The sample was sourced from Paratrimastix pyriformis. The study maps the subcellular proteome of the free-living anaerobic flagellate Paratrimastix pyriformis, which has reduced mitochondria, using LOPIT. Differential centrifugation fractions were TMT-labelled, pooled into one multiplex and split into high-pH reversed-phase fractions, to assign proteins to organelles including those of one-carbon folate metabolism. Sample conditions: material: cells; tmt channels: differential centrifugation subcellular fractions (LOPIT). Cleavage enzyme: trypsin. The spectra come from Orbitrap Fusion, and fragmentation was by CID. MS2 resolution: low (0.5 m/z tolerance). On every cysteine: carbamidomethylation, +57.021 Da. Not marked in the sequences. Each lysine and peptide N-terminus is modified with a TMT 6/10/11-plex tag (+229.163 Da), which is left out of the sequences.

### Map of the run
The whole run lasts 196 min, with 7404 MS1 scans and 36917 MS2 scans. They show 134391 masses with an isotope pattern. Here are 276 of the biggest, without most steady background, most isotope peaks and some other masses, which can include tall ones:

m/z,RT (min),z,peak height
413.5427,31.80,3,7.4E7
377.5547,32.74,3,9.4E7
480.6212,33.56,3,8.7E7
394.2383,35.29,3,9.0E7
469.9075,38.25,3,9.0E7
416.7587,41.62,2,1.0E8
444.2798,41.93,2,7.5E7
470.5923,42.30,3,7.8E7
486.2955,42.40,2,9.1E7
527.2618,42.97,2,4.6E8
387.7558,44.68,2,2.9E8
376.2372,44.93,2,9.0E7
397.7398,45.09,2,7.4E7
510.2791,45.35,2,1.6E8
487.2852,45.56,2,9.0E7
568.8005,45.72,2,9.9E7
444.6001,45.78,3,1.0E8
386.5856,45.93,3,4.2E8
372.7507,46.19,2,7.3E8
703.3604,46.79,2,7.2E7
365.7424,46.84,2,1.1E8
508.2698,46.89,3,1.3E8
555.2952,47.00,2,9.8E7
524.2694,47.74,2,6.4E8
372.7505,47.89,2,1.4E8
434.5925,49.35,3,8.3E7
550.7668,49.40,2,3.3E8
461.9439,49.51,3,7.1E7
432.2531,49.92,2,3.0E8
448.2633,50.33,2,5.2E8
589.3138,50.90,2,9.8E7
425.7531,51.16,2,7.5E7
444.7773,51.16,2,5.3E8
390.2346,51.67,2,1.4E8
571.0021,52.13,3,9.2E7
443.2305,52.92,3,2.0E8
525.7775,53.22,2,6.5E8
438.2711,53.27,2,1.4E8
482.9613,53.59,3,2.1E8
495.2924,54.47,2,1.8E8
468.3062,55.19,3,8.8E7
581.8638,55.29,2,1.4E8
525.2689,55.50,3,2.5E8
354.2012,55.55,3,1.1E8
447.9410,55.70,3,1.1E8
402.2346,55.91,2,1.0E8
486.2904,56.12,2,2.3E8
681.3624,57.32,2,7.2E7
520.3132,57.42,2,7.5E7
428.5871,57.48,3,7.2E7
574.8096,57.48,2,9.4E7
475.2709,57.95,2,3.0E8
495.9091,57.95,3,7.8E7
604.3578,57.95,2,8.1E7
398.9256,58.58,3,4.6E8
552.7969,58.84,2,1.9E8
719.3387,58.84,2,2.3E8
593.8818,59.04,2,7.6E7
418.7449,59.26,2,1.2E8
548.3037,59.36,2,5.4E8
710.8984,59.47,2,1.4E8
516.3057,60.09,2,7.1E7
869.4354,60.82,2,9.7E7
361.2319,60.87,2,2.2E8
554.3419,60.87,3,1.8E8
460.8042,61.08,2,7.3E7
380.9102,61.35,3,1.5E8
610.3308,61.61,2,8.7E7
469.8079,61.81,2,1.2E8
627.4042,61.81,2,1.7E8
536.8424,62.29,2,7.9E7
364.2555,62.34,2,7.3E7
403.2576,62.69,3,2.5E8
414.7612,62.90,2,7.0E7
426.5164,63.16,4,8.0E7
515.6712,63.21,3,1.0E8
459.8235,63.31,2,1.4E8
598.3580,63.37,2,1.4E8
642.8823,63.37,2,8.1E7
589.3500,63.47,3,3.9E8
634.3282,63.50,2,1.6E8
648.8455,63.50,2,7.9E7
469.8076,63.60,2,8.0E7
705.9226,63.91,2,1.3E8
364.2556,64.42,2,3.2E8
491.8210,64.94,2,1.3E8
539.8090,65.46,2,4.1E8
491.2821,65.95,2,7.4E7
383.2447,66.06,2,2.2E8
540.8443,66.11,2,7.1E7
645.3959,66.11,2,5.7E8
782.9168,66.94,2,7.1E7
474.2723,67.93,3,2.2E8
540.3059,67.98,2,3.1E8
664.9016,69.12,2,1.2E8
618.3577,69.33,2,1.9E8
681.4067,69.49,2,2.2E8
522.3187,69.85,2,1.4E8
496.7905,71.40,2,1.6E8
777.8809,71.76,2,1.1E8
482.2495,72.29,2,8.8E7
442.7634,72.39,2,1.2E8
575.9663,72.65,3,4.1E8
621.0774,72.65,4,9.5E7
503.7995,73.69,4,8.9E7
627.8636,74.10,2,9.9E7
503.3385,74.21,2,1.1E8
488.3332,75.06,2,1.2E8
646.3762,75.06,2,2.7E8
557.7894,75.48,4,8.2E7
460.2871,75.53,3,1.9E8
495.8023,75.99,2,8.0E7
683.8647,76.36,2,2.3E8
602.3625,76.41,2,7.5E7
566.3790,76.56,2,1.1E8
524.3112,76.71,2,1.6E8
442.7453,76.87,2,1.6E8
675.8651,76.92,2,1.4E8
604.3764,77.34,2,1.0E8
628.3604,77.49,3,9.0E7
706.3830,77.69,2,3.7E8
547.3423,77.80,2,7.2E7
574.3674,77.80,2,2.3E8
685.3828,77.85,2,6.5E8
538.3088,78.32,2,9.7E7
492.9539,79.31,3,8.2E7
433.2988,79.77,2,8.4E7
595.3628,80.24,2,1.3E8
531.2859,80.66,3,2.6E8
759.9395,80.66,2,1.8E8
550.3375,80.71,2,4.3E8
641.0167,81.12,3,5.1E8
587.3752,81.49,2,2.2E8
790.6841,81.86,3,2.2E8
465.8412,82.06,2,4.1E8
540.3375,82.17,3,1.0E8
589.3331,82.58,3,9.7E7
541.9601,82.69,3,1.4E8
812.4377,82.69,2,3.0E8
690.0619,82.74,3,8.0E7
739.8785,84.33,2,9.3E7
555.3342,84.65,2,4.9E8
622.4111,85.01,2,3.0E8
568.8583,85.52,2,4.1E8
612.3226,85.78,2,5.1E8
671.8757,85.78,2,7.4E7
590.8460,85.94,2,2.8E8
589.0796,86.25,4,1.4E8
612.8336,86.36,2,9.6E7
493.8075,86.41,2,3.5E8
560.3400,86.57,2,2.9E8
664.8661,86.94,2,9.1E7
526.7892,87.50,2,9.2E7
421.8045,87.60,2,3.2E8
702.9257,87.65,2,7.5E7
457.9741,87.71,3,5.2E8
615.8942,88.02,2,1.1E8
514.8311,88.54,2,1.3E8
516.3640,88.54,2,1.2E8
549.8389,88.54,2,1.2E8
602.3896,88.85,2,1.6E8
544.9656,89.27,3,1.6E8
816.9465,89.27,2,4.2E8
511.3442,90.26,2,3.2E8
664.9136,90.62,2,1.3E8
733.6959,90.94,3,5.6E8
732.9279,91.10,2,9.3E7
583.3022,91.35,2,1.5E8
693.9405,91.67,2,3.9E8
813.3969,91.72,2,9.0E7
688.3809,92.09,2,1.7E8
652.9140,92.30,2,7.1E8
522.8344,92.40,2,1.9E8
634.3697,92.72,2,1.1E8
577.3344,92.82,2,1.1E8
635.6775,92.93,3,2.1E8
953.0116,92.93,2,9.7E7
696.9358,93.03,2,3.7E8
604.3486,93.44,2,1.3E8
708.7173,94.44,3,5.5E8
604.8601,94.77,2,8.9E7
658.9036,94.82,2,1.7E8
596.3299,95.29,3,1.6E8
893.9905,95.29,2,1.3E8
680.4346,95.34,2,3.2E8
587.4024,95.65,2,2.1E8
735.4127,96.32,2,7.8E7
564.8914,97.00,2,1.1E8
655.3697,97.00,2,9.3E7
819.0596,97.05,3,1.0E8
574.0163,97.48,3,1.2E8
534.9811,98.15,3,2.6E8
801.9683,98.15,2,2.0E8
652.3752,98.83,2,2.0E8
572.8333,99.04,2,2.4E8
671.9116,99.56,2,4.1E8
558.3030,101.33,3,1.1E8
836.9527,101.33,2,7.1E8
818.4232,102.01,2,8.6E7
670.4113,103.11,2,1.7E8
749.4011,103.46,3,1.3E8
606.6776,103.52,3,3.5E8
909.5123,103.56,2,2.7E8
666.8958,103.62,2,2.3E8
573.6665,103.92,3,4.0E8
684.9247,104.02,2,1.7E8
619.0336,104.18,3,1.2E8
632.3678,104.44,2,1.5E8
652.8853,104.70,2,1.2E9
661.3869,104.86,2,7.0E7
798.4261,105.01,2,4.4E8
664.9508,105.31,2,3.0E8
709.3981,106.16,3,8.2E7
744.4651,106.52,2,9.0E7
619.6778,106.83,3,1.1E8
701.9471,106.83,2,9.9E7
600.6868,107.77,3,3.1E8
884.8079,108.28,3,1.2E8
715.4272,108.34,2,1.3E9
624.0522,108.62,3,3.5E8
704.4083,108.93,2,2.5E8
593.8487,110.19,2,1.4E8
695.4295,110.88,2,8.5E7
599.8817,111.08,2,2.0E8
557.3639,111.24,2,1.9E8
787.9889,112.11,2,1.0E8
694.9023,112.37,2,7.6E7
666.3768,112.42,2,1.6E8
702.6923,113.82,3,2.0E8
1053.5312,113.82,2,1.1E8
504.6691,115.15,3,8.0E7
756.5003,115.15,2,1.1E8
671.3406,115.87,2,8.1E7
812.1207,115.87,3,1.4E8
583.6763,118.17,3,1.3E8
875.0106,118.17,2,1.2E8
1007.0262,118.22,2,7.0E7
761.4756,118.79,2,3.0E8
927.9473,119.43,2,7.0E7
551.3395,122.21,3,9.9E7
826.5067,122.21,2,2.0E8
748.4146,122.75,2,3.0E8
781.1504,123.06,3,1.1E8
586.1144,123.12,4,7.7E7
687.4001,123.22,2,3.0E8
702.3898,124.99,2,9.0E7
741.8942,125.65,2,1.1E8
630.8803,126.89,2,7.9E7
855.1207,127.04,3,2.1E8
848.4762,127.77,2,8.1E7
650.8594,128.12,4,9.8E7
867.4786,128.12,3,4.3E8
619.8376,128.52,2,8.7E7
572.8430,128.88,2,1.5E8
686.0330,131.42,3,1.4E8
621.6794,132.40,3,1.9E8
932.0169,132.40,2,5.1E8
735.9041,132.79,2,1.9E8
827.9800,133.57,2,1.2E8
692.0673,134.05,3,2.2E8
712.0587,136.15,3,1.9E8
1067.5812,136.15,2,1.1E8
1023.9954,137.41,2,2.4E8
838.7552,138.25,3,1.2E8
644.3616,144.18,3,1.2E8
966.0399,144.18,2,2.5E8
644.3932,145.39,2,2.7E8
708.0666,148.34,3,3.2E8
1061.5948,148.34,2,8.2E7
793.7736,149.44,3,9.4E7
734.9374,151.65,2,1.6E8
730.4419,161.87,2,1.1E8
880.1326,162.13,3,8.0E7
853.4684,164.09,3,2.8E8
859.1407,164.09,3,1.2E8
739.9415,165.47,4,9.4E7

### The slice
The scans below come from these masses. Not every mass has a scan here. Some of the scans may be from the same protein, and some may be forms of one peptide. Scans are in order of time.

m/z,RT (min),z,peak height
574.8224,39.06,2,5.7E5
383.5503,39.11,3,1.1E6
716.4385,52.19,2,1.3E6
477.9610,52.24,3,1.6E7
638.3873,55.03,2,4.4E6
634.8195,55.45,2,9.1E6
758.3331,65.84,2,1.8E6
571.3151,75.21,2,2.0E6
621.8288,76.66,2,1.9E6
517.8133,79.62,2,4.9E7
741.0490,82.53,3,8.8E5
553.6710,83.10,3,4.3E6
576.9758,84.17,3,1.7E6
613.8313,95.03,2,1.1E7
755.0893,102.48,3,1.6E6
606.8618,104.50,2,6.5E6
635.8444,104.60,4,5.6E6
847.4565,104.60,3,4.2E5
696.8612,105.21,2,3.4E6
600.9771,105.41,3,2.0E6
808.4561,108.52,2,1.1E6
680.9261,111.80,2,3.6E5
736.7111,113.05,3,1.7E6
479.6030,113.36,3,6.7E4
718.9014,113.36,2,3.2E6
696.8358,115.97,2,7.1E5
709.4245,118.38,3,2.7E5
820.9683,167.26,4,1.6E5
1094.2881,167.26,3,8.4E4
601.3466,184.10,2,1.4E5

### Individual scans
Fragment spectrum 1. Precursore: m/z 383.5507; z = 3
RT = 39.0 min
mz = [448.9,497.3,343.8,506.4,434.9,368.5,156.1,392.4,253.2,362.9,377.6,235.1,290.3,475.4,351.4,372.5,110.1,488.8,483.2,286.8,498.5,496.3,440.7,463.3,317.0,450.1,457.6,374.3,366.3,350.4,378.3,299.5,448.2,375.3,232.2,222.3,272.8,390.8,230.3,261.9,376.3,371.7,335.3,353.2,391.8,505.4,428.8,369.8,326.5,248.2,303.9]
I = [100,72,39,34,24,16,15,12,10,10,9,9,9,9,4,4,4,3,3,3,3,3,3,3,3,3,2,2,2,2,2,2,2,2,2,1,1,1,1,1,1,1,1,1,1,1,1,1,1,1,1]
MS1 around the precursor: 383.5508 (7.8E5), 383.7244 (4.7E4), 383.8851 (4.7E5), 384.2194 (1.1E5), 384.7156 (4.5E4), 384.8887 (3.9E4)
Best candidate: GRENPLPH
Confidence: 99%
Source protein: RING-type domain-containing protein (PAPYR_6404, A0ABQ8UFE7)
Assignments: 156.1 is y1, 253.2 is y2, 366.3 is y3, 463.3 is y4, 343.8 is b4++, 392.4 is b5++, 448.9 is b6++, 497.3 is b7++, 235.1 is y2-H2O, 377.6 is prec-H2O+++, 110.1 is immonium H

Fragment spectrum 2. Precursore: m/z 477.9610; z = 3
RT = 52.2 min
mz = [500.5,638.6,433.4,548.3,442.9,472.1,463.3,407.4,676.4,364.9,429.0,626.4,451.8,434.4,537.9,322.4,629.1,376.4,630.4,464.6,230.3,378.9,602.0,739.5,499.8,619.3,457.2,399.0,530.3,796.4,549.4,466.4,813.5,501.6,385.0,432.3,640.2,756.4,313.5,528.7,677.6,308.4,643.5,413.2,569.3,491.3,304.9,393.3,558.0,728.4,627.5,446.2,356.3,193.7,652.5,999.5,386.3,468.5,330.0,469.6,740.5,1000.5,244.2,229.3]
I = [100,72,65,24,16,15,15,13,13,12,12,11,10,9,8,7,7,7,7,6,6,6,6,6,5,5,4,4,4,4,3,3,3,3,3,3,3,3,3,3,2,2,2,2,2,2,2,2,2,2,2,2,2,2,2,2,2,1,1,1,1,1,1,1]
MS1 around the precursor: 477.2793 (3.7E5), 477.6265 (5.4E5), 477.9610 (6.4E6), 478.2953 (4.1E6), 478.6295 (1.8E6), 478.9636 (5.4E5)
Best candidate: RVTGIGADGK
Confidence: 99%
Source protein: RING-type domain-containing protein (PAPYR_6404, A0ABQ8UFE7)
Assignments: 376.4 is y1, 433.4 is y2, 548.3 is y3, 619.3 is y4, 676.4 is y5, 643.5 is b4, 322.4 is b4++, 756.4 is b5, 378.9 is b5++, 813.5 is b6, 407.4 is b6++, 442.9 is b7++, 500.5 is b8++, 528.7 is b9++, 626.4 is b4-NH3, 472.1 is prec-H2O+++, 434.4 is y2 iso1, 549.4 is y3 iso1, 627.5 is b4-NH3 iso1, 677.6 is y5 iso1

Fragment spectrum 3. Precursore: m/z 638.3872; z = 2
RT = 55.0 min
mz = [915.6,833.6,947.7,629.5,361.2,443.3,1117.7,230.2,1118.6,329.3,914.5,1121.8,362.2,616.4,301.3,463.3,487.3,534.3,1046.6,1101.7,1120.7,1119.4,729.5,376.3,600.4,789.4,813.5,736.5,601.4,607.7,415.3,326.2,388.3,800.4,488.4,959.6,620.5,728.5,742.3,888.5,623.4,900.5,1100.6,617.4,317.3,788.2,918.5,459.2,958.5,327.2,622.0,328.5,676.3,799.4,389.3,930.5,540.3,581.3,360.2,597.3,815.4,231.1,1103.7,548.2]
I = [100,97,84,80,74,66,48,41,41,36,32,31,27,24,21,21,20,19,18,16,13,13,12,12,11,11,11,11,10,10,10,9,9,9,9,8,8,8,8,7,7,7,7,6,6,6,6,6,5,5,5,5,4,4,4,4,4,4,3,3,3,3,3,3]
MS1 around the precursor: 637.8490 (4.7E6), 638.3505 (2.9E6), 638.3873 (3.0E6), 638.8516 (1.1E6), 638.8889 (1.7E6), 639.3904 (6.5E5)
Best candidate: VNPTTASK
Confidence: 85%
Source protein: Dolichyl-diphosphooligosaccharide--protein glycosyltransferase subunit 1 (PAPYR_1777, A0ABQ8UTC9)
Assignments: 376.3 is y1, 463.3 is y2, 534.3 is y3, 736.5 is y5, 833.6 is y6, 947.7 is y7, 329.3 is b1, 443.3 is b2, 540.3 is b3, 742.3 is b5, 813.5 is b6, 900.5 is b7, 815.4 is y6-H2O, 930.5 is y7-NH3, 623.4 is b4-H2O, 301.3 is a1, 415.3 is a2, 629.5 is prec-H2O++

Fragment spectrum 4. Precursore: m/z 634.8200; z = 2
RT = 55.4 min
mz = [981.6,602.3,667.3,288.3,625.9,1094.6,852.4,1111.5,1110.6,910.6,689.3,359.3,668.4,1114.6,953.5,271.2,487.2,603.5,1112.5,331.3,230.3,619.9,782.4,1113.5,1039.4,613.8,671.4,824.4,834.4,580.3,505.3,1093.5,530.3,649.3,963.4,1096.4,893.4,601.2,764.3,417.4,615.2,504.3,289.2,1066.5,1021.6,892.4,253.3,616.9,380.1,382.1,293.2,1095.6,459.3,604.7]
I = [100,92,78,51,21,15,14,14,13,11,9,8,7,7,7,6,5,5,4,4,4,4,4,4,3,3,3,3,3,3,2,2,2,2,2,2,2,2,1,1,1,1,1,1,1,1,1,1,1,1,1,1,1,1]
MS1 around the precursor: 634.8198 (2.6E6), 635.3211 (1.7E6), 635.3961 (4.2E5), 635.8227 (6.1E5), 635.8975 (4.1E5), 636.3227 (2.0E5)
Best candidate: EQDSYELR
Confidence: 99%
Source protein: Dolichyl-diphosphooligosaccharide--protein glycosyltransferase subunit 1 (PAPYR_1777, A0ABQ8UTC9)
Assignments: 288.3 is y2, 580.3 is y4, 667.3 is y5, 782.4 is y6, 910.6 is y7, 359.3 is b1, 487.2 is b2, 602.3 is b3, 689.3 is b4, 852.4 is b5, 981.6 is b6, 1094.6 is b7, 271.2 is y2-NH3, 671.4 is b4-H2O, 834.4 is b5-H2O, 331.3 is a1, 824.4 is a5, 953.5 is a6, 625.9 is prec-H2O++, 668.4 is y5 iso1, 1095.6 is b7 iso1

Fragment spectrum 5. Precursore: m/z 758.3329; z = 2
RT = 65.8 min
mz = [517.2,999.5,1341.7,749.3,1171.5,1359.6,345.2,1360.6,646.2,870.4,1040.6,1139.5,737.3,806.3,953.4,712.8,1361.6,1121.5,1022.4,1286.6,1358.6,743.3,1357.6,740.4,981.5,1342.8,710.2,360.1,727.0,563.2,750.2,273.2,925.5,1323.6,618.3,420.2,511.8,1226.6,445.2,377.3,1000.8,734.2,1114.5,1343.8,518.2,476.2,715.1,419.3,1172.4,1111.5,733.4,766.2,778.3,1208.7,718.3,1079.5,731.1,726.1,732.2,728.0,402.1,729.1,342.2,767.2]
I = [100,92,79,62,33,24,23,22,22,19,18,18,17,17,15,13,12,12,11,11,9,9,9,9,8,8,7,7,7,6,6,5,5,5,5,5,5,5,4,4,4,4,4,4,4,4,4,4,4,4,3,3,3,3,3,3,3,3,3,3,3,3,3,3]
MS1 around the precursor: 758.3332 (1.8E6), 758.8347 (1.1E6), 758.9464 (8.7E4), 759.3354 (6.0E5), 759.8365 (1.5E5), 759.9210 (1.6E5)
Best candidate: DGDECFSVSDR
Confidence: 99%
Source protein: RING-type domain-containing protein (PAPYR_6404, A0ABQ8UFE7)
Assignments: 377.3 is y3, 476.2 is y4, 563.2 is y5, 870.4 is y7, 999.5 is y8, 1114.5 is y9, 1171.5 is y10, 345.2 is b1, 402.1 is b2, 517.2 is b3, 646.2 is b4, 806.3 is b5, 953.4 is b6, 1040.6 is b7, 1139.5 is b8, 1226.6 is b9, 1341.7 is b10, 360.1 is y3-NH3, 981.5 is y8-H2O, 1022.4 is b7-H2O, 1121.5 is b8-H2O, 1323.6 is b10-H2O, 618.3 is a4, 778.3 is a5, 925.5 is a6, 1111.5 is a8, 749.3 is prec-H2O++, 518.2 is b3 iso1, 1172.4 is y10 iso1, 1342.8 is b10 iso1

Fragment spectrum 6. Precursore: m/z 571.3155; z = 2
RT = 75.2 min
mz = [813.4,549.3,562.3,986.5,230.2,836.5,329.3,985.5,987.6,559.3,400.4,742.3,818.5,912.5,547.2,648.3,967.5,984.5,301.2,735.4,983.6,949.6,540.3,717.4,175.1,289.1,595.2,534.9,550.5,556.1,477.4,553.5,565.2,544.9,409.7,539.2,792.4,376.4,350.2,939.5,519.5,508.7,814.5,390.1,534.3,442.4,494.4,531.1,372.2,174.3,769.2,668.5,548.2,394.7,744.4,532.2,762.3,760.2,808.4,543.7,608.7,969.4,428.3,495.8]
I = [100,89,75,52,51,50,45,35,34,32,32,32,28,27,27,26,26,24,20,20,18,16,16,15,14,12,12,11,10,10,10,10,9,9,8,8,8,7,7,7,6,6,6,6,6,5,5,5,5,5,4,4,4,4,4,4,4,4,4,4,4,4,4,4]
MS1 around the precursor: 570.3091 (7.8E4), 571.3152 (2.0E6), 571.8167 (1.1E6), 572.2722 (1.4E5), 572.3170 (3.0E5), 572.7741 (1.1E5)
Best candidate: VAFTSTMR
Confidence: 99%
Source protein: RING-type domain-containing protein (PAPYR_6404, A0ABQ8UFE7)
Assignments: 175.1 is y1, 494.4 is y4, 595.2 is y5, 742.3 is y6, 813.4 is y7, 329.3 is b1, 400.4 is b2, 547.2 is b3, 648.3 is b4, 735.4 is b5, 836.5 is b6, 967.5 is b7, 390.1 is y3-NH3, 717.4 is b5-H2O, 818.5 is b6-H2O, 949.6 is b7-H2O, 301.2 is a1, 519.5 is a3, 939.5 is a7, 289.1 is y2-NH3 or y5-H2O++, 562.3 is prec-H2O++, 548.2 is b3 iso1, 814.5 is y7 iso1

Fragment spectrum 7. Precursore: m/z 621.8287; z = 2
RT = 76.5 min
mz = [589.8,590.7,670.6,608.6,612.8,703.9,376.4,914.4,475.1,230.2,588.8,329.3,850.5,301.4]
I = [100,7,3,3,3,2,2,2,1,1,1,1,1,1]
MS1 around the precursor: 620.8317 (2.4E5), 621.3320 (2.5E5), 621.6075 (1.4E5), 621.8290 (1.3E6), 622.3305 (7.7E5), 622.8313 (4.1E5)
Best candidate: VYWM[+15.9949]TAAR
Confidence: 90%
Source protein: Uncharacterized protein (PAPYR_5081, A0ABQ8UQP4)
Assignments: 329.3 is b1, 612.8 is prec-H2O++

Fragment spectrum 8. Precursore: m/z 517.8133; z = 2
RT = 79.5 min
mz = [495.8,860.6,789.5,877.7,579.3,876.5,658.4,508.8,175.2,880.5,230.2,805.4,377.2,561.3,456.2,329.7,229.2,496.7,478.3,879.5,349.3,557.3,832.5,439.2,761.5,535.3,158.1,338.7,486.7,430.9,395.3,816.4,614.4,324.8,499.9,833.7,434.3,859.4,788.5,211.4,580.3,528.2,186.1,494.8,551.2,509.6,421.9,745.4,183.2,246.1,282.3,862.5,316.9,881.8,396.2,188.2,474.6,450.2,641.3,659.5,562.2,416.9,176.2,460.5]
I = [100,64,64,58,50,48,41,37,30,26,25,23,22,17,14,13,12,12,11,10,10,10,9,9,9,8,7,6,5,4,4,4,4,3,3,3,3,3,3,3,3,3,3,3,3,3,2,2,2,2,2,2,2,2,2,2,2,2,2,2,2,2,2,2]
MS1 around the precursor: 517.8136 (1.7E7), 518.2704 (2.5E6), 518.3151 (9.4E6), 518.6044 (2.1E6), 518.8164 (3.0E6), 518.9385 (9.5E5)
Best candidate: FTTPLAR
Confidence: 75%
Source protein: Dolichyl-diphosphooligosaccharide--protein glycosyltransferase subunit 1 (PAPYR_1777, A0ABQ8UTC9), if the peptide is right
Assignments: 175.2 is y1, 246.1 is y2, 456.2 is y4, 557.3 is y5, 658.4 is y6, 329.7 is y6++, 377.2 is b1, 478.3 is b2, 579.3 is b3, 789.5 is b5, 860.6 is b6, 158.1 is y1-NH3, 439.2 is y4-NH3, 561.3 is b3-H2O, 349.3 is a1, 551.2 is a3, 761.5 is a5, 832.5 is a6, 508.8 is prec-H2O++, 562.2 is b3-H2O iso1, 580.3 is b3 iso1, 659.5 is y6 iso1

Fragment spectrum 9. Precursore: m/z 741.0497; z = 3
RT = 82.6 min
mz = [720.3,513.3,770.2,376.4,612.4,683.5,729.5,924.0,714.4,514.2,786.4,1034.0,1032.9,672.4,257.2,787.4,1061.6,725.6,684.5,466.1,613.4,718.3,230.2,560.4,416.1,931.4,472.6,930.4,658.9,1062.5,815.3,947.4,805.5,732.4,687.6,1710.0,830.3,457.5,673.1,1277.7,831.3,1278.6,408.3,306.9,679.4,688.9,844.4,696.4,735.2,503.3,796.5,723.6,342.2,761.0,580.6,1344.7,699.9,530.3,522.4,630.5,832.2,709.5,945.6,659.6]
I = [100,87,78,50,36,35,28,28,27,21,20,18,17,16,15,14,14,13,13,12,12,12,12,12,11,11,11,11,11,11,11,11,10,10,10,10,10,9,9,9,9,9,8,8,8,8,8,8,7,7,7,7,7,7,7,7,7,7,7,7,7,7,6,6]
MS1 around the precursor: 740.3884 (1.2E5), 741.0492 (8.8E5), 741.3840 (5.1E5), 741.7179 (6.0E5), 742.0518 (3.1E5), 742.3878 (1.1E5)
Best candidate: VSSGPEGSMSENFAVHK
Confidence: 99%
Source protein: Uncharacterized protein (PAPYR_9314, A0ABQ8U8M2)
Assignments: 376.4 is y1, 513.3 is y2, 257.2 is y2++, 612.4 is y3, 306.9 is y3++, 683.5 is y4, 342.2 is y4++, 830.3 is y5, 580.6 is y8++, 718.3 is y11++, 947.4 is y16++, 416.1 is b2, 503.3 is b3, 560.4 is b4, 786.4 is b6, 930.4 is b8, 466.1 is b8++, 1061.6 is b9, 1277.7 is b11, 696.4 is b12++, 770.2 is b13++, 805.5 is b14++, 709.5 is y11-H2O++, 630.5 is b11-H2O++, 687.6 is b12-H2O++, 761.0 is b13-H2O++, 796.5 is b14-H2O++, 735.2 is prec-H2O+++, 514.2 is y2 iso1, 613.4 is y3 iso1, 684.5 is y4 iso1, 1062.5 is b9 iso1, 1278.6 is b11 iso1

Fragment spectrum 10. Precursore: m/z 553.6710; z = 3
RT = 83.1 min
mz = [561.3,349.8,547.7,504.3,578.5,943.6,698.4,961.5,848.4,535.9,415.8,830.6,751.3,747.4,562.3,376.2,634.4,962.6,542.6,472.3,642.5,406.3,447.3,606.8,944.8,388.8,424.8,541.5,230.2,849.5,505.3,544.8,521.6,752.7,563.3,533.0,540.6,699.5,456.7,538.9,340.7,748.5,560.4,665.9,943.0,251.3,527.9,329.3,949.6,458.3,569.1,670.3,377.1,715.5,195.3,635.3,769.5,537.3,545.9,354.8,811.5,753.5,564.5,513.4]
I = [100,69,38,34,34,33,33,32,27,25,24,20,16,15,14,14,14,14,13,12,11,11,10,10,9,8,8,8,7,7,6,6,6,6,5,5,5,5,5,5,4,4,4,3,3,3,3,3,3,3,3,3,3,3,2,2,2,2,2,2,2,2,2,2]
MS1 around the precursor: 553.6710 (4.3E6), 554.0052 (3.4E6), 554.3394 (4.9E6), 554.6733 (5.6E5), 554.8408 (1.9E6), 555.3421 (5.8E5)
Best candidate: VAYALTLHGGAK
Confidence: 99%
Source protein: Dolichyl-diphosphooligosaccharide--protein glycosyltransferase subunit 1 (PAPYR_1777, A0ABQ8UTC9)
Assignments: 376.2 is y1, 447.3 is y2, 504.3 is y3, 561.3 is y4, 698.4 is y5, 349.8 is y5++, 811.5 is y6, 406.3 is y6++, 456.7 is y7++, 513.4 is y8++, 665.9 is y11++, 329.3 is b1, 634.4 is b4, 747.4 is b5, 848.4 is b6, 424.8 is b6++, 961.5 is b7, 578.5 is b9++, 606.8 is b10++, 642.5 is b11++, 415.8 is b6-H2O++, 472.3 is b7-H2O++, 547.7 is prec-H2O+++, 377.1 is y1 iso1, 505.3 is y3 iso1, 562.3 is y4 iso1, 635.3 is b4 iso1, 699.5 is y5 iso1, 748.5 is b5 iso1, 849.5 is b6 iso1, 962.6 is b7 iso1

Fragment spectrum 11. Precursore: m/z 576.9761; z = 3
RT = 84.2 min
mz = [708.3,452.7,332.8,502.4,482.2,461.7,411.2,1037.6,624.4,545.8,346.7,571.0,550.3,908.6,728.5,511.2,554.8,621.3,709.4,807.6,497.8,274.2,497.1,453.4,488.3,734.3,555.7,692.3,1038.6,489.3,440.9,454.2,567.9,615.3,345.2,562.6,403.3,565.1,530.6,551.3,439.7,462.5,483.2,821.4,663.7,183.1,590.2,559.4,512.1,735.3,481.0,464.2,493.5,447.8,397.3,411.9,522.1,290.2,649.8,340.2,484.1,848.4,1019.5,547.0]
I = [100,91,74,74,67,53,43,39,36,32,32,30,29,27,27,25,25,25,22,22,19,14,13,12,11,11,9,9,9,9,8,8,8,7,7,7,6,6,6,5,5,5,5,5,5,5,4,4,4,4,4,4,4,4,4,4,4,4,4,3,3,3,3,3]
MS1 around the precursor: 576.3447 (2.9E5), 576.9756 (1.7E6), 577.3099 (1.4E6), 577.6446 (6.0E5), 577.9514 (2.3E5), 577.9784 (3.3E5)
Best candidate: DHPIETVSAFEVR
Confidence: 99%
Source protein: Dolichyl-diphosphooligosaccharide--protein glycosyltransferase subunit 1 (PAPYR_1777, A0ABQ8UTC9)
Assignments: 274.2 is y2, 403.3 is y3, 550.3 is y4, 621.3 is y5, 708.3 is y6, 908.6 is y8, 1037.6 is y9, 624.4 is y11++, 345.2 is b1, 482.2 is b2, 290.2 is b3++, 692.3 is b4, 346.7 is b4++, 821.4 is b5, 411.2 is b5++, 461.7 is b6++, 511.2 is b7++, 554.8 is b8++, 728.5 is b11++, 1019.5 is y9-H2O, 615.3 is y11-H2O++, 464.2 is b2-H2O, 452.7 is b6-H2O++, 502.4 is b7-H2O++, 545.8 is b8-H2O++, 571.0 is prec-H2O+++, 483.2 is b2 iso1, 709.4 is y6 iso1, 1038.6 is y9 iso1

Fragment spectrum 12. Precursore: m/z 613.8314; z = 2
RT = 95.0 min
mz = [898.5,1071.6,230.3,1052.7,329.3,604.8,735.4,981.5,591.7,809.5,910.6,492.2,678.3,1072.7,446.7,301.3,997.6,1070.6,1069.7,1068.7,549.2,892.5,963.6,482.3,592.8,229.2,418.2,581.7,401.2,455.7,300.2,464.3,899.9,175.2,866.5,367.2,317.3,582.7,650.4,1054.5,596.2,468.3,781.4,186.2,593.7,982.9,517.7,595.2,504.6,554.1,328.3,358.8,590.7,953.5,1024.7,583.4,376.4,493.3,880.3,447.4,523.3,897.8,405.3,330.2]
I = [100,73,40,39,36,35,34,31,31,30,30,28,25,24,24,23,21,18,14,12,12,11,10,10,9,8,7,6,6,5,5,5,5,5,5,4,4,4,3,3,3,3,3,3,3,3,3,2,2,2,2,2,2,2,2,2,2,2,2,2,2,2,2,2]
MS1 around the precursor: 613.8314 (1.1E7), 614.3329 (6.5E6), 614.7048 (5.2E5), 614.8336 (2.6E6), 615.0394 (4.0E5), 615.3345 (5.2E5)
Best candidate: VYWMTAAR
Confidence: 99%
Source protein: Uncharacterized protein (PAPYR_5081, A0ABQ8UQP4)
Assignments: 175.2 is y1, 317.3 is y3, 418.2 is y4, 549.2 is y5, 735.4 is y6, 898.5 is y7, 329.3 is b1, 492.2 is b2, 678.3 is b3, 809.5 is b4, 910.6 is b5, 981.5 is b6, 1052.7 is b7, 229.2 is y2-NH3, 300.2 is y3-NH3, 401.2 is y4-NH3, 892.5 is b5-H2O, 963.6 is b6-H2O, 301.3 is a1, 464.3 is a2, 650.4 is a3, 781.4 is a4, 953.5 is a6, 604.8 is prec-H2O++, 493.3 is b2 iso1

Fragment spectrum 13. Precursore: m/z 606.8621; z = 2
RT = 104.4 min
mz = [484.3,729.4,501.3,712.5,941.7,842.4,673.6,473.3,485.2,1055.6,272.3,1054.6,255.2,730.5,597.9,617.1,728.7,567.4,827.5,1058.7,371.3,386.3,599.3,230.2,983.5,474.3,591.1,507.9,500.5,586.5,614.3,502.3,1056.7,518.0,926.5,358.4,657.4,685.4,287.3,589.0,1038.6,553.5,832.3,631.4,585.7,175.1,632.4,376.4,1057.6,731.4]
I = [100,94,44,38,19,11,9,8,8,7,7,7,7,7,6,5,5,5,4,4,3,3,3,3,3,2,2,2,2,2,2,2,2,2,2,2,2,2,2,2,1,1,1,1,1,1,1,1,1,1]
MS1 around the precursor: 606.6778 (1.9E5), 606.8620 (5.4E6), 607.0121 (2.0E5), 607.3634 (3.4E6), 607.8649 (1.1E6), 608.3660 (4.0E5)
Best candidate: GVDLDIVPR
Confidence: 99%
Source protein: Dolichyl-diphosphooligosaccharide--protein glycosyltransferase subunit 1 (PAPYR_1777, A0ABQ8UTC9)
Assignments: 175.1 is y1, 272.3 is y2, 371.3 is y3, 484.3 is y4, 599.3 is y5, 712.5 is y6, 827.5 is y7, 386.3 is b2, 501.3 is b3, 729.4 is b5, 842.4 is b6, 941.7 is b7, 255.2 is y2-NH3, 473.3 is a3, 597.9 is prec-H2O++, 485.2 is y4 iso1, 502.3 is b3 iso1, 730.5 is b5 iso1

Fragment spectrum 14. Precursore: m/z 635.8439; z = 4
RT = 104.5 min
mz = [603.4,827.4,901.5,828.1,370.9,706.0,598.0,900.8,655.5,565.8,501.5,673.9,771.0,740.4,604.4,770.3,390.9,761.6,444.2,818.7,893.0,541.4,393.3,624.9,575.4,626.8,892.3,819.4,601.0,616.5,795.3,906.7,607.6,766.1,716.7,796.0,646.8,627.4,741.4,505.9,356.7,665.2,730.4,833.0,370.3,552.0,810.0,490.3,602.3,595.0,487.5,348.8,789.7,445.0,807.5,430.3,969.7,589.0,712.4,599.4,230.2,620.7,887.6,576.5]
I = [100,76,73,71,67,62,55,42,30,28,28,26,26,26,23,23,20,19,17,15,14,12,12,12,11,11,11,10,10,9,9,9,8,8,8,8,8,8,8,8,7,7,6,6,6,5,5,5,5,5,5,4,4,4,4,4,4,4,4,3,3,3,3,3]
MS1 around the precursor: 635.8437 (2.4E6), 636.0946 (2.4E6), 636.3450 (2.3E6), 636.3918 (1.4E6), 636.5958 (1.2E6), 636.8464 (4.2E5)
Best candidate: YPLHFNETDLATETFKR
Confidence: 99%
Source protein: RING-type domain-containing protein (PAPYR_6404, A0ABQ8UFE7)
Assignments: 390.9 is y4++, 505.9 is y6++, 541.4 is y7++, 598.0 is y8++, 655.5 is y9++, 706.0 is y10++, 770.3 is y11++, 827.4 is y12++, 900.8 is y13++, 969.7 is y14++, 393.3 is b1, 490.3 is b2, 603.4 is b3, 740.4 is b4, 370.9 is b4++, 887.6 is b5, 444.2 is b5++, 501.5 is b6++, 565.8 is b7++, 616.5 is b8++, 673.9 is b9++, 730.4 is b10++, 766.1 is b11++, 761.6 is y11-H2O++, 818.7 is y12-H2O++, 607.6 is b8-H2O++, 575.4 is a3, 604.4 is b3 iso1, 741.4 is b4 iso1

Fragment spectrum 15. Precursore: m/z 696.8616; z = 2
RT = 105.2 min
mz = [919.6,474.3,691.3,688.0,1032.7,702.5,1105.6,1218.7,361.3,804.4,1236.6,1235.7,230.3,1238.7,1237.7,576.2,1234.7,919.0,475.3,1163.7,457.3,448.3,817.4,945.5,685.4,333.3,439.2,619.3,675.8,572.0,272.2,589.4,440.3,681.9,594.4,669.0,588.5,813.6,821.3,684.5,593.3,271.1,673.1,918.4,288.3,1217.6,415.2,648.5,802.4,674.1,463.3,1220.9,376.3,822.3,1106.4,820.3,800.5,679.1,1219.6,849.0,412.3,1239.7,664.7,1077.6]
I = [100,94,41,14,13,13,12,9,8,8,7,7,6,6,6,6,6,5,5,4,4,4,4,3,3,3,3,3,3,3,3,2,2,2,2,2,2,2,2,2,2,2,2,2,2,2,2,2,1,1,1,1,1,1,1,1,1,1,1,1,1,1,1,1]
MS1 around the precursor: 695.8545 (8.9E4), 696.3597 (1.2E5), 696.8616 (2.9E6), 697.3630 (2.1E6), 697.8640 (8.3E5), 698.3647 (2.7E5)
Best candidate: MSQDIDWIR
Confidence: 99%
Source protein: Uncharacterized protein (PAPYR_767, A0ABQ8V105)
Assignments: 474.3 is y3, 589.4 is y4, 702.5 is y5, 817.4 is y6, 945.5 is y7, 1032.7 is y8, 361.3 is b1, 448.3 is b2, 576.2 is b3, 691.3 is b4, 804.4 is b5, 919.6 is b6, 1105.6 is b7, 1218.7 is b8, 457.3 is y3-NH3, 685.4 is y5-NH3, 333.3 is a1, 688.0 is prec-H2O++, 475.3 is y3 iso1, 1106.4 is b7 iso1, 1219.6 is b8 iso1

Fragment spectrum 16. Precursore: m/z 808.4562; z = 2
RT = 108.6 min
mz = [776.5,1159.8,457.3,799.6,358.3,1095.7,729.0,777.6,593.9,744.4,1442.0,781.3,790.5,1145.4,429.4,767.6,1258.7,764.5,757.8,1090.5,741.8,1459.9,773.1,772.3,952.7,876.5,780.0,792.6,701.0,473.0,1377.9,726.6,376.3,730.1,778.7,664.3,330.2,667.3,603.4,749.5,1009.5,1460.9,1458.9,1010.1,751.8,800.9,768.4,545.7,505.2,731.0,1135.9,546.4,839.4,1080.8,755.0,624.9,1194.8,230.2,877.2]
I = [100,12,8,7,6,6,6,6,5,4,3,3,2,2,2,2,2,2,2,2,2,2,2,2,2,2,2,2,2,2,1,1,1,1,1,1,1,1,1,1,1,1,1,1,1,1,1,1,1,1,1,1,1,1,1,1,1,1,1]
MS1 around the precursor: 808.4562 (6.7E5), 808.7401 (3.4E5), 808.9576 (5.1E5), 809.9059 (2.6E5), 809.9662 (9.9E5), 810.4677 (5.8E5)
Best candidate: QVPTALIGAVM[+15.9949]DR
Confidence: 99%
Source protein: RING-type domain-containing protein (PAPYR_6404, A0ABQ8UFE7)
Assignments: 1159.8 is y11, 1258.7 is y12, 358.3 is b1, 457.3 is b2, 1442.0 is b12, 429.4 is a2, 799.6 is prec-H2O++

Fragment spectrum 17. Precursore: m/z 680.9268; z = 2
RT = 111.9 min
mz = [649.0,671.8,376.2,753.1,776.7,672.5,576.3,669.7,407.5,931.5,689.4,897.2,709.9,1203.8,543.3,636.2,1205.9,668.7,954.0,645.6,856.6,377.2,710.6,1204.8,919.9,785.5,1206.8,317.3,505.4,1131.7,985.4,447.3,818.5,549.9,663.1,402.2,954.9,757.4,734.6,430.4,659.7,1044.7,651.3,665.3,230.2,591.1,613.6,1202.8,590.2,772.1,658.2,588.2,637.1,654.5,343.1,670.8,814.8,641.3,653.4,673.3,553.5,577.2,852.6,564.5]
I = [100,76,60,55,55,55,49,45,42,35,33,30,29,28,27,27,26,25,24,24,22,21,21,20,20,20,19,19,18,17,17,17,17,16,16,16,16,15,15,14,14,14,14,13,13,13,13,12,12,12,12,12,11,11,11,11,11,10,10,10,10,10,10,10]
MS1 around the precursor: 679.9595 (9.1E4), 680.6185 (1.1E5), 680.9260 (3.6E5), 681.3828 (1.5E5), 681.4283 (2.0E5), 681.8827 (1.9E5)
Best candidate: SILELAEK
Confidence: 99%
Source protein: RING-type domain-containing protein (PAPYR_6404, A0ABQ8UFE7)
Assignments: 376.2 is y1, 505.4 is y2, 576.3 is y3, 689.4 is y4, 818.5 is y5, 931.5 is y6, 1044.7 is y7, 317.3 is b1, 430.4 is b2, 543.3 is b3, 785.5 is b5, 856.6 is b6, 985.4 is b7, 402.2 is a2, 671.8 is prec-H2O++, 377.2 is y1 iso1, 577.2 is y3 iso1

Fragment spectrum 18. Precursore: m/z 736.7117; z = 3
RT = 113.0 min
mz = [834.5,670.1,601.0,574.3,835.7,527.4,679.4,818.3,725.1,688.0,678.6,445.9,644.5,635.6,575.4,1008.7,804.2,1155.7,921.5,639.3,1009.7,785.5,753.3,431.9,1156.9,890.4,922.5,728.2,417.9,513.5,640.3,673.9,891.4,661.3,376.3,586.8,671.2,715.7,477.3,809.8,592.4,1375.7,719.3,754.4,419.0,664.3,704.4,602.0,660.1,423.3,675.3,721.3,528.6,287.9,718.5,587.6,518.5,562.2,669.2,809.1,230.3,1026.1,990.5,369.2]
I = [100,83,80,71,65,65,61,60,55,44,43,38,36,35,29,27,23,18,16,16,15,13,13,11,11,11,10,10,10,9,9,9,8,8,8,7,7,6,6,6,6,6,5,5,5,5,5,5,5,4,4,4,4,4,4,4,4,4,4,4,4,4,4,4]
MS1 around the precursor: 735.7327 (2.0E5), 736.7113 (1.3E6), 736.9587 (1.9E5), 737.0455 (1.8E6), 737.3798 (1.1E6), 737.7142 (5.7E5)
Best candidate: FFDNHYFSSPYPTK
Confidence: 99%
Source protein: Dolichyl-diphosphooligosaccharide--protein glycosyltransferase subunit 1 (PAPYR_1777, A0ABQ8UTC9)
Assignments: 376.3 is y1, 477.3 is y2, 574.3 is y3, 287.9 is y3++, 369.2 is y4++, 834.5 is y5, 417.9 is y5++, 921.5 is y6, 1008.7 is y7, 1155.7 is y8, 660.1 is y9++, 785.5 is y11++, 639.3 is b3, 753.3 is b4, 890.4 is b5, 445.9 is b5++, 527.4 is b6++, 601.0 is b7++, 644.5 is b8++, 688.0 is b9++, 818.3 is b11++, 990.5 is y7-H2O, 728.2 is y10++ or b10-NH3++, 575.4 is y3 iso1, 640.3 is b3 iso1, 754.4 is b4 iso1, 922.5 is y6 iso1, 1009.7 is y7 iso1, 1156.9 is y8 iso1

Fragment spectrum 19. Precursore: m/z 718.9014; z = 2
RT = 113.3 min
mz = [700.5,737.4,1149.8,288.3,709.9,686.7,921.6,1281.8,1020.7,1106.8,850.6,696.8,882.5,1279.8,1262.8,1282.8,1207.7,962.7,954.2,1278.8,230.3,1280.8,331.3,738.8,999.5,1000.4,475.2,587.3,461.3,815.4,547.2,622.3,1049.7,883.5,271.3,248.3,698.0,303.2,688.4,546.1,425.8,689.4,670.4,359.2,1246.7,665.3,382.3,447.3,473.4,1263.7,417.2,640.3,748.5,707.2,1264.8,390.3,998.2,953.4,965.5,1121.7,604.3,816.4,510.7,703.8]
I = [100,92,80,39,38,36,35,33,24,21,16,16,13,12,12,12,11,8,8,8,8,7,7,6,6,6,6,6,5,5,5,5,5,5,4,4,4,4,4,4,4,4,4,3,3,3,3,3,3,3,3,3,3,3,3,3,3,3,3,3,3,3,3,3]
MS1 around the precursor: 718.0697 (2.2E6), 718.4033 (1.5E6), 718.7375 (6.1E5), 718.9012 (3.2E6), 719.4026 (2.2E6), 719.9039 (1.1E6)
Best candidate: TGSFDLAVELR
Confidence: 99%
Source protein: Uncharacterized protein (PAPYR_5081, A0ABQ8UQP4)
Assignments: 288.3 is y2, 417.2 is y3, 700.5 is y6, 962.7 is y8, 1049.7 is y9, 1106.8 is y10, 331.3 is b1, 622.3 is b4, 737.4 is b5, 850.6 is b6, 921.6 is b7, 1020.7 is b8, 1149.8 is b9, 1262.8 is b10, 271.3 is y2-NH3, 303.2 is a1, 447.3 is a3, 1121.7 is a9, 709.9 is prec-H2O++, 1263.7 is b10 iso1

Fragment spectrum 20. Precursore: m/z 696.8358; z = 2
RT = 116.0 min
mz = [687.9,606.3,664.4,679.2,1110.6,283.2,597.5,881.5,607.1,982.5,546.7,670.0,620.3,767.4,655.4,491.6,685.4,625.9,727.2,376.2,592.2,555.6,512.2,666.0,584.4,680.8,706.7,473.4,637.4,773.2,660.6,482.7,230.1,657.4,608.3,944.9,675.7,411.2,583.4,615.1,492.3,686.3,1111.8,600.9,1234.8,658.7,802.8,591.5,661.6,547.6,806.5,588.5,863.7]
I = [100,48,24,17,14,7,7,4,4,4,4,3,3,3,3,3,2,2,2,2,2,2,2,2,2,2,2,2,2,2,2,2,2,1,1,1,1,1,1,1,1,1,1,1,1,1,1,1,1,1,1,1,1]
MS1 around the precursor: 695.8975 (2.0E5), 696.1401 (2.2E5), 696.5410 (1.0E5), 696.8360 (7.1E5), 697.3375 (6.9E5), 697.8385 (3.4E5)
Best candidate: FDQFNTQTY
Confidence: 99%
Source protein: Uncharacterized protein (PAPYR_5081, A0ABQ8UQP4)
Assignments: 283.2 is y2, 620.3 is b3, 767.4 is b4, 881.5 is b5, 982.5 is b6, 1110.6 is b7, 687.9 is prec-H2O++

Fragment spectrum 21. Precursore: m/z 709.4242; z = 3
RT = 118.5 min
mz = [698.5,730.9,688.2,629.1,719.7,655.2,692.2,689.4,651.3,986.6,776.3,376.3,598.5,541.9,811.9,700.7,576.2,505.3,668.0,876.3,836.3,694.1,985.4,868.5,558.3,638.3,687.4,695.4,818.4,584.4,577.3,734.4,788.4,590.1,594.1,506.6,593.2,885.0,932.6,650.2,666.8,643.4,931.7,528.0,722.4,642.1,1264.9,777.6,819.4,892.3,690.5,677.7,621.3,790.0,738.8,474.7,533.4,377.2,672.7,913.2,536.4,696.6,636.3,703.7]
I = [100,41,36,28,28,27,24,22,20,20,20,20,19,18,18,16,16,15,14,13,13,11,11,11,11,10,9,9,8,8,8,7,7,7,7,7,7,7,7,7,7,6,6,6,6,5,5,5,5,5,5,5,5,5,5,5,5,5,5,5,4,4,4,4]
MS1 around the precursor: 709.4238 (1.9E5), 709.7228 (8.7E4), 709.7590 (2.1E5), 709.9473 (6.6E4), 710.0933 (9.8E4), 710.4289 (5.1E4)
Relative to scan 17, the neutral mass is about 765.41 Da heavier. Shared peaks include that scan's y1, y2, y3, y4, y5 and y6.
Best candidate: ELRPAAQSILELAEK
Confidence: 99%
Source protein: RING-type domain-containing protein (PAPYR_6404, A0ABQ8UFE7)
Assignments: 376.3 is y1, 505.3 is y2, 576.2 is y3, 689.4 is y4, 818.4 is y5, 931.7 is y6, 541.9 is b8++, 598.5 is b9++, 655.2 is b10++, 719.7 is b11++, 776.3 is b12++, 811.9 is b13++, 558.3 is y3-H2O, 876.3 is b14++ or y14-NH3++, 377.2 is y1 iso1, 577.3 is y3 iso1, 690.5 is y4 iso1

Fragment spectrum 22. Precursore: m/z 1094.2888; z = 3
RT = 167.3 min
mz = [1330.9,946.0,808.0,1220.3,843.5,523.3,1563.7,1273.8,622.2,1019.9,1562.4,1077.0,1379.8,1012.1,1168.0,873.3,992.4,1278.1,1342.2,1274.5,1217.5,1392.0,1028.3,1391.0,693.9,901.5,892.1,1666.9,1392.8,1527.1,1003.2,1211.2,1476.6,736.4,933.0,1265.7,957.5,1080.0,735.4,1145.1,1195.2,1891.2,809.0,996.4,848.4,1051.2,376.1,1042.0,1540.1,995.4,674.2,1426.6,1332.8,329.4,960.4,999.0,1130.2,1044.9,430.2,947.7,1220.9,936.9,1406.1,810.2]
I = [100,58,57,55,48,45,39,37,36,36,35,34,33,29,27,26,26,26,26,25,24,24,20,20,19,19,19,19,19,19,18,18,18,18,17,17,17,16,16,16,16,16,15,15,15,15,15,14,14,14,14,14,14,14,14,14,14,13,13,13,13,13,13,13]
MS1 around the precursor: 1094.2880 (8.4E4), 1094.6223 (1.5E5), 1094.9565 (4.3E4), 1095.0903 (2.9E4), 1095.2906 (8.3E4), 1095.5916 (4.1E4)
Best candidate: VTGIGADGKEIDEFPTNMVLLVFK
Confidence: 99%
Source protein: RING-type domain-containing protein (PAPYR_6404, A0ABQ8UFE7)
Assignments: 376.1 is y1, 523.3 is y2, 622.2 is y3, 735.4 is y4, 848.4 is y5, 947.7 is y6, 1391.0 is y10, 1666.9 is y12, 1426.6 is y22++, 1476.6 is y23++, 430.2 is b2, 843.5 is b7, 693.9 is b10++, 808.0 is b12++, 1891.2 is b14, 946.0 is b14++, 1044.9 is b16++, 1168.0 is b18++, 1217.5 is b19++, 1273.8 is b20++, 1379.8 is b22++, 329.4 is b1 or b5++

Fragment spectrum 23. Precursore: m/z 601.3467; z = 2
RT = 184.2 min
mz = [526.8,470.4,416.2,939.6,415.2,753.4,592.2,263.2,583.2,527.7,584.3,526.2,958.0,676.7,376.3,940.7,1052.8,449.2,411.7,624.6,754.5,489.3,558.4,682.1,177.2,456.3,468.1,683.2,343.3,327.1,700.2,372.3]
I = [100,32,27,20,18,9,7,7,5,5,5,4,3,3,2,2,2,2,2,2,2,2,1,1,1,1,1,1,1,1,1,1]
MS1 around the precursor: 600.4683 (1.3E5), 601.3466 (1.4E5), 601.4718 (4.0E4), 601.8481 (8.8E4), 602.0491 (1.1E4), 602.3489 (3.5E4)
Best candidate: LPLEAWLM
Confidence: 90%
Source protein: RING-type domain-containing protein (PAPYR_6404, A0ABQ8UFE7)
Assignments: 263.2 is y2, 449.2 is y3, 753.4 is b5, 939.6 is b6, 1052.8 is b7, 592.2 is prec-H2O++, 754.5 is b5 iso1, 940.7 is b6 iso1

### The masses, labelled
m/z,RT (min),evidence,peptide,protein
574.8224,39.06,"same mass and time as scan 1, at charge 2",GRENPLPH,RING-type domain-containing protein (A0ABQ8UFE7)
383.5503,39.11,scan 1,GRENPLPH,RING-type domain-containing protein (A0ABQ8UFE7)
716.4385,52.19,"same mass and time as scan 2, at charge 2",RVTGIGADGK,RING-type domain-containing protein (A0ABQ8UFE7)
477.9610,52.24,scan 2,RVTGIGADGK,RING-type domain-containing protein (A0ABQ8UFE7)
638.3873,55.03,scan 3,VNPTTASK,Dolichyl-diphosphooligosaccharide--protein glycosyltransferase subunit 1 (A0ABQ8UTC9)
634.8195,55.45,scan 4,EQDSYELR,Dolichyl-diphosphooligosaccharide--protein glycosyltransferase subunit 1 (A0ABQ8UTC9)
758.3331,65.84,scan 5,DGDECFSVSDR,RING-type domain-containing protein (A0ABQ8UFE7)
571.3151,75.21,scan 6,VAFTSTMR,RING-type domain-containing protein (A0ABQ8UFE7)
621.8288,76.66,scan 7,VYWM[+15.9949]TAAR,Uncharacterized protein (A0ABQ8UQP4)
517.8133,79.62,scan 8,FTTPLAR (uncertain),"Dolichyl-diphosphooligosaccharide--protein glycosyltransferase subunit 1 (A0ABQ8UTC9), if the peptide is right"
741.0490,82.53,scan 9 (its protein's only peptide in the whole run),VSSGPEGSMSENFAVHK,Uncharacterized protein (A0ABQ8U8M2) (rests on one peptide)
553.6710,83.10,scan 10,VAYALTLHGGAK,Dolichyl-diphosphooligosaccharide--protein glycosyltransferase subunit 1 (A0ABQ8UTC9)
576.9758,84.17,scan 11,DHPIETVSAFEVR,Dolichyl-diphosphooligosaccharide--protein glycosyltransferase subunit 1 (A0ABQ8UTC9)
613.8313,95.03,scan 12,VYWMTAAR,Uncharacterized protein (A0ABQ8UQP4)
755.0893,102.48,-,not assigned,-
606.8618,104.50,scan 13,GVDLDIVPR,Dolichyl-diphosphooligosaccharide--protein glycosyltransferase subunit 1 (A0ABQ8UTC9)
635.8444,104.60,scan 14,YPLHFNETDLATETFKR,RING-type domain-containing protein (A0ABQ8UFE7)
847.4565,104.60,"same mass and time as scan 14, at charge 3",YPLHFNETDLATETFKR,RING-type domain-containing protein (A0ABQ8UFE7)
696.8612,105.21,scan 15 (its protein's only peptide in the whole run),MSQDIDWIR,Uncharacterized protein (A0ABQ8V105) (rests on one peptide)
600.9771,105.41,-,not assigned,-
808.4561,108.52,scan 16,QVPTALIGAVM[+15.9949]DR,RING-type domain-containing protein (A0ABQ8UFE7)
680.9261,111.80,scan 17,SILELAEK,RING-type domain-containing protein (A0ABQ8UFE7)
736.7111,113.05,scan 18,FFDNHYFSSPYPTK,Dolichyl-diphosphooligosaccharide--protein glycosyltransferase subunit 1 (A0ABQ8UTC9)
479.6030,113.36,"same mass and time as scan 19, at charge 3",TGSFDLAVELR,Uncharacterized protein (A0ABQ8UQP4)
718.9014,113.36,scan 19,TGSFDLAVELR,Uncharacterized protein (A0ABQ8UQP4)
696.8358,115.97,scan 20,FDQFNTQTY,Uncharacterized protein (A0ABQ8UQP4)
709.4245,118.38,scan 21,ELRPAAQSILELAEK,RING-type domain-containing protein (A0ABQ8UFE7)
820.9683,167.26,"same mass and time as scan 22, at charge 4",VTGIGADGKEIDEFPTNMVLLVFK,RING-type domain-containing protein (A0ABQ8UFE7)
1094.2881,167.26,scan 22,VTGIGADGKEIDEFPTNMVLLVFK,RING-type domain-containing protein (A0ABQ8UFE7)
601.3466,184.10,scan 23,LPLEAWLM,RING-type domain-containing protein (A0ABQ8UFE7)

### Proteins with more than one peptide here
- Scans 1, 2, 5, 6, 14, 16, 17, 21, 22 and 23: 10 peptides of RING-type domain-containing protein (PAPYR_6404, A0ABQ8UFE7). These scans cover residues 114-130, 152-166, 399-411, 514-521, 610-634, 657-667, 675-682 and 707-714 of its 848 residues.
- Scans 3, 4, 10, 11, 13 and 18: 6 peptides of Dolichyl-diphosphooligosaccharide--protein glycosyltransferase subunit 1 (PAPYR_1777, A0ABQ8UTC9). These scans cover residues 116-128, 188-201, 220-227, 344-352 and 618-637 of its 754 residues. Scan 8 may belong here too.
- Scans 7, 12, 19 and 20: 3 peptides of Uncharacterized protein (PAPYR_5081, A0ABQ8UQP4). These scans cover residues 9-17, 130-140 and 227-234 of its 235 residues.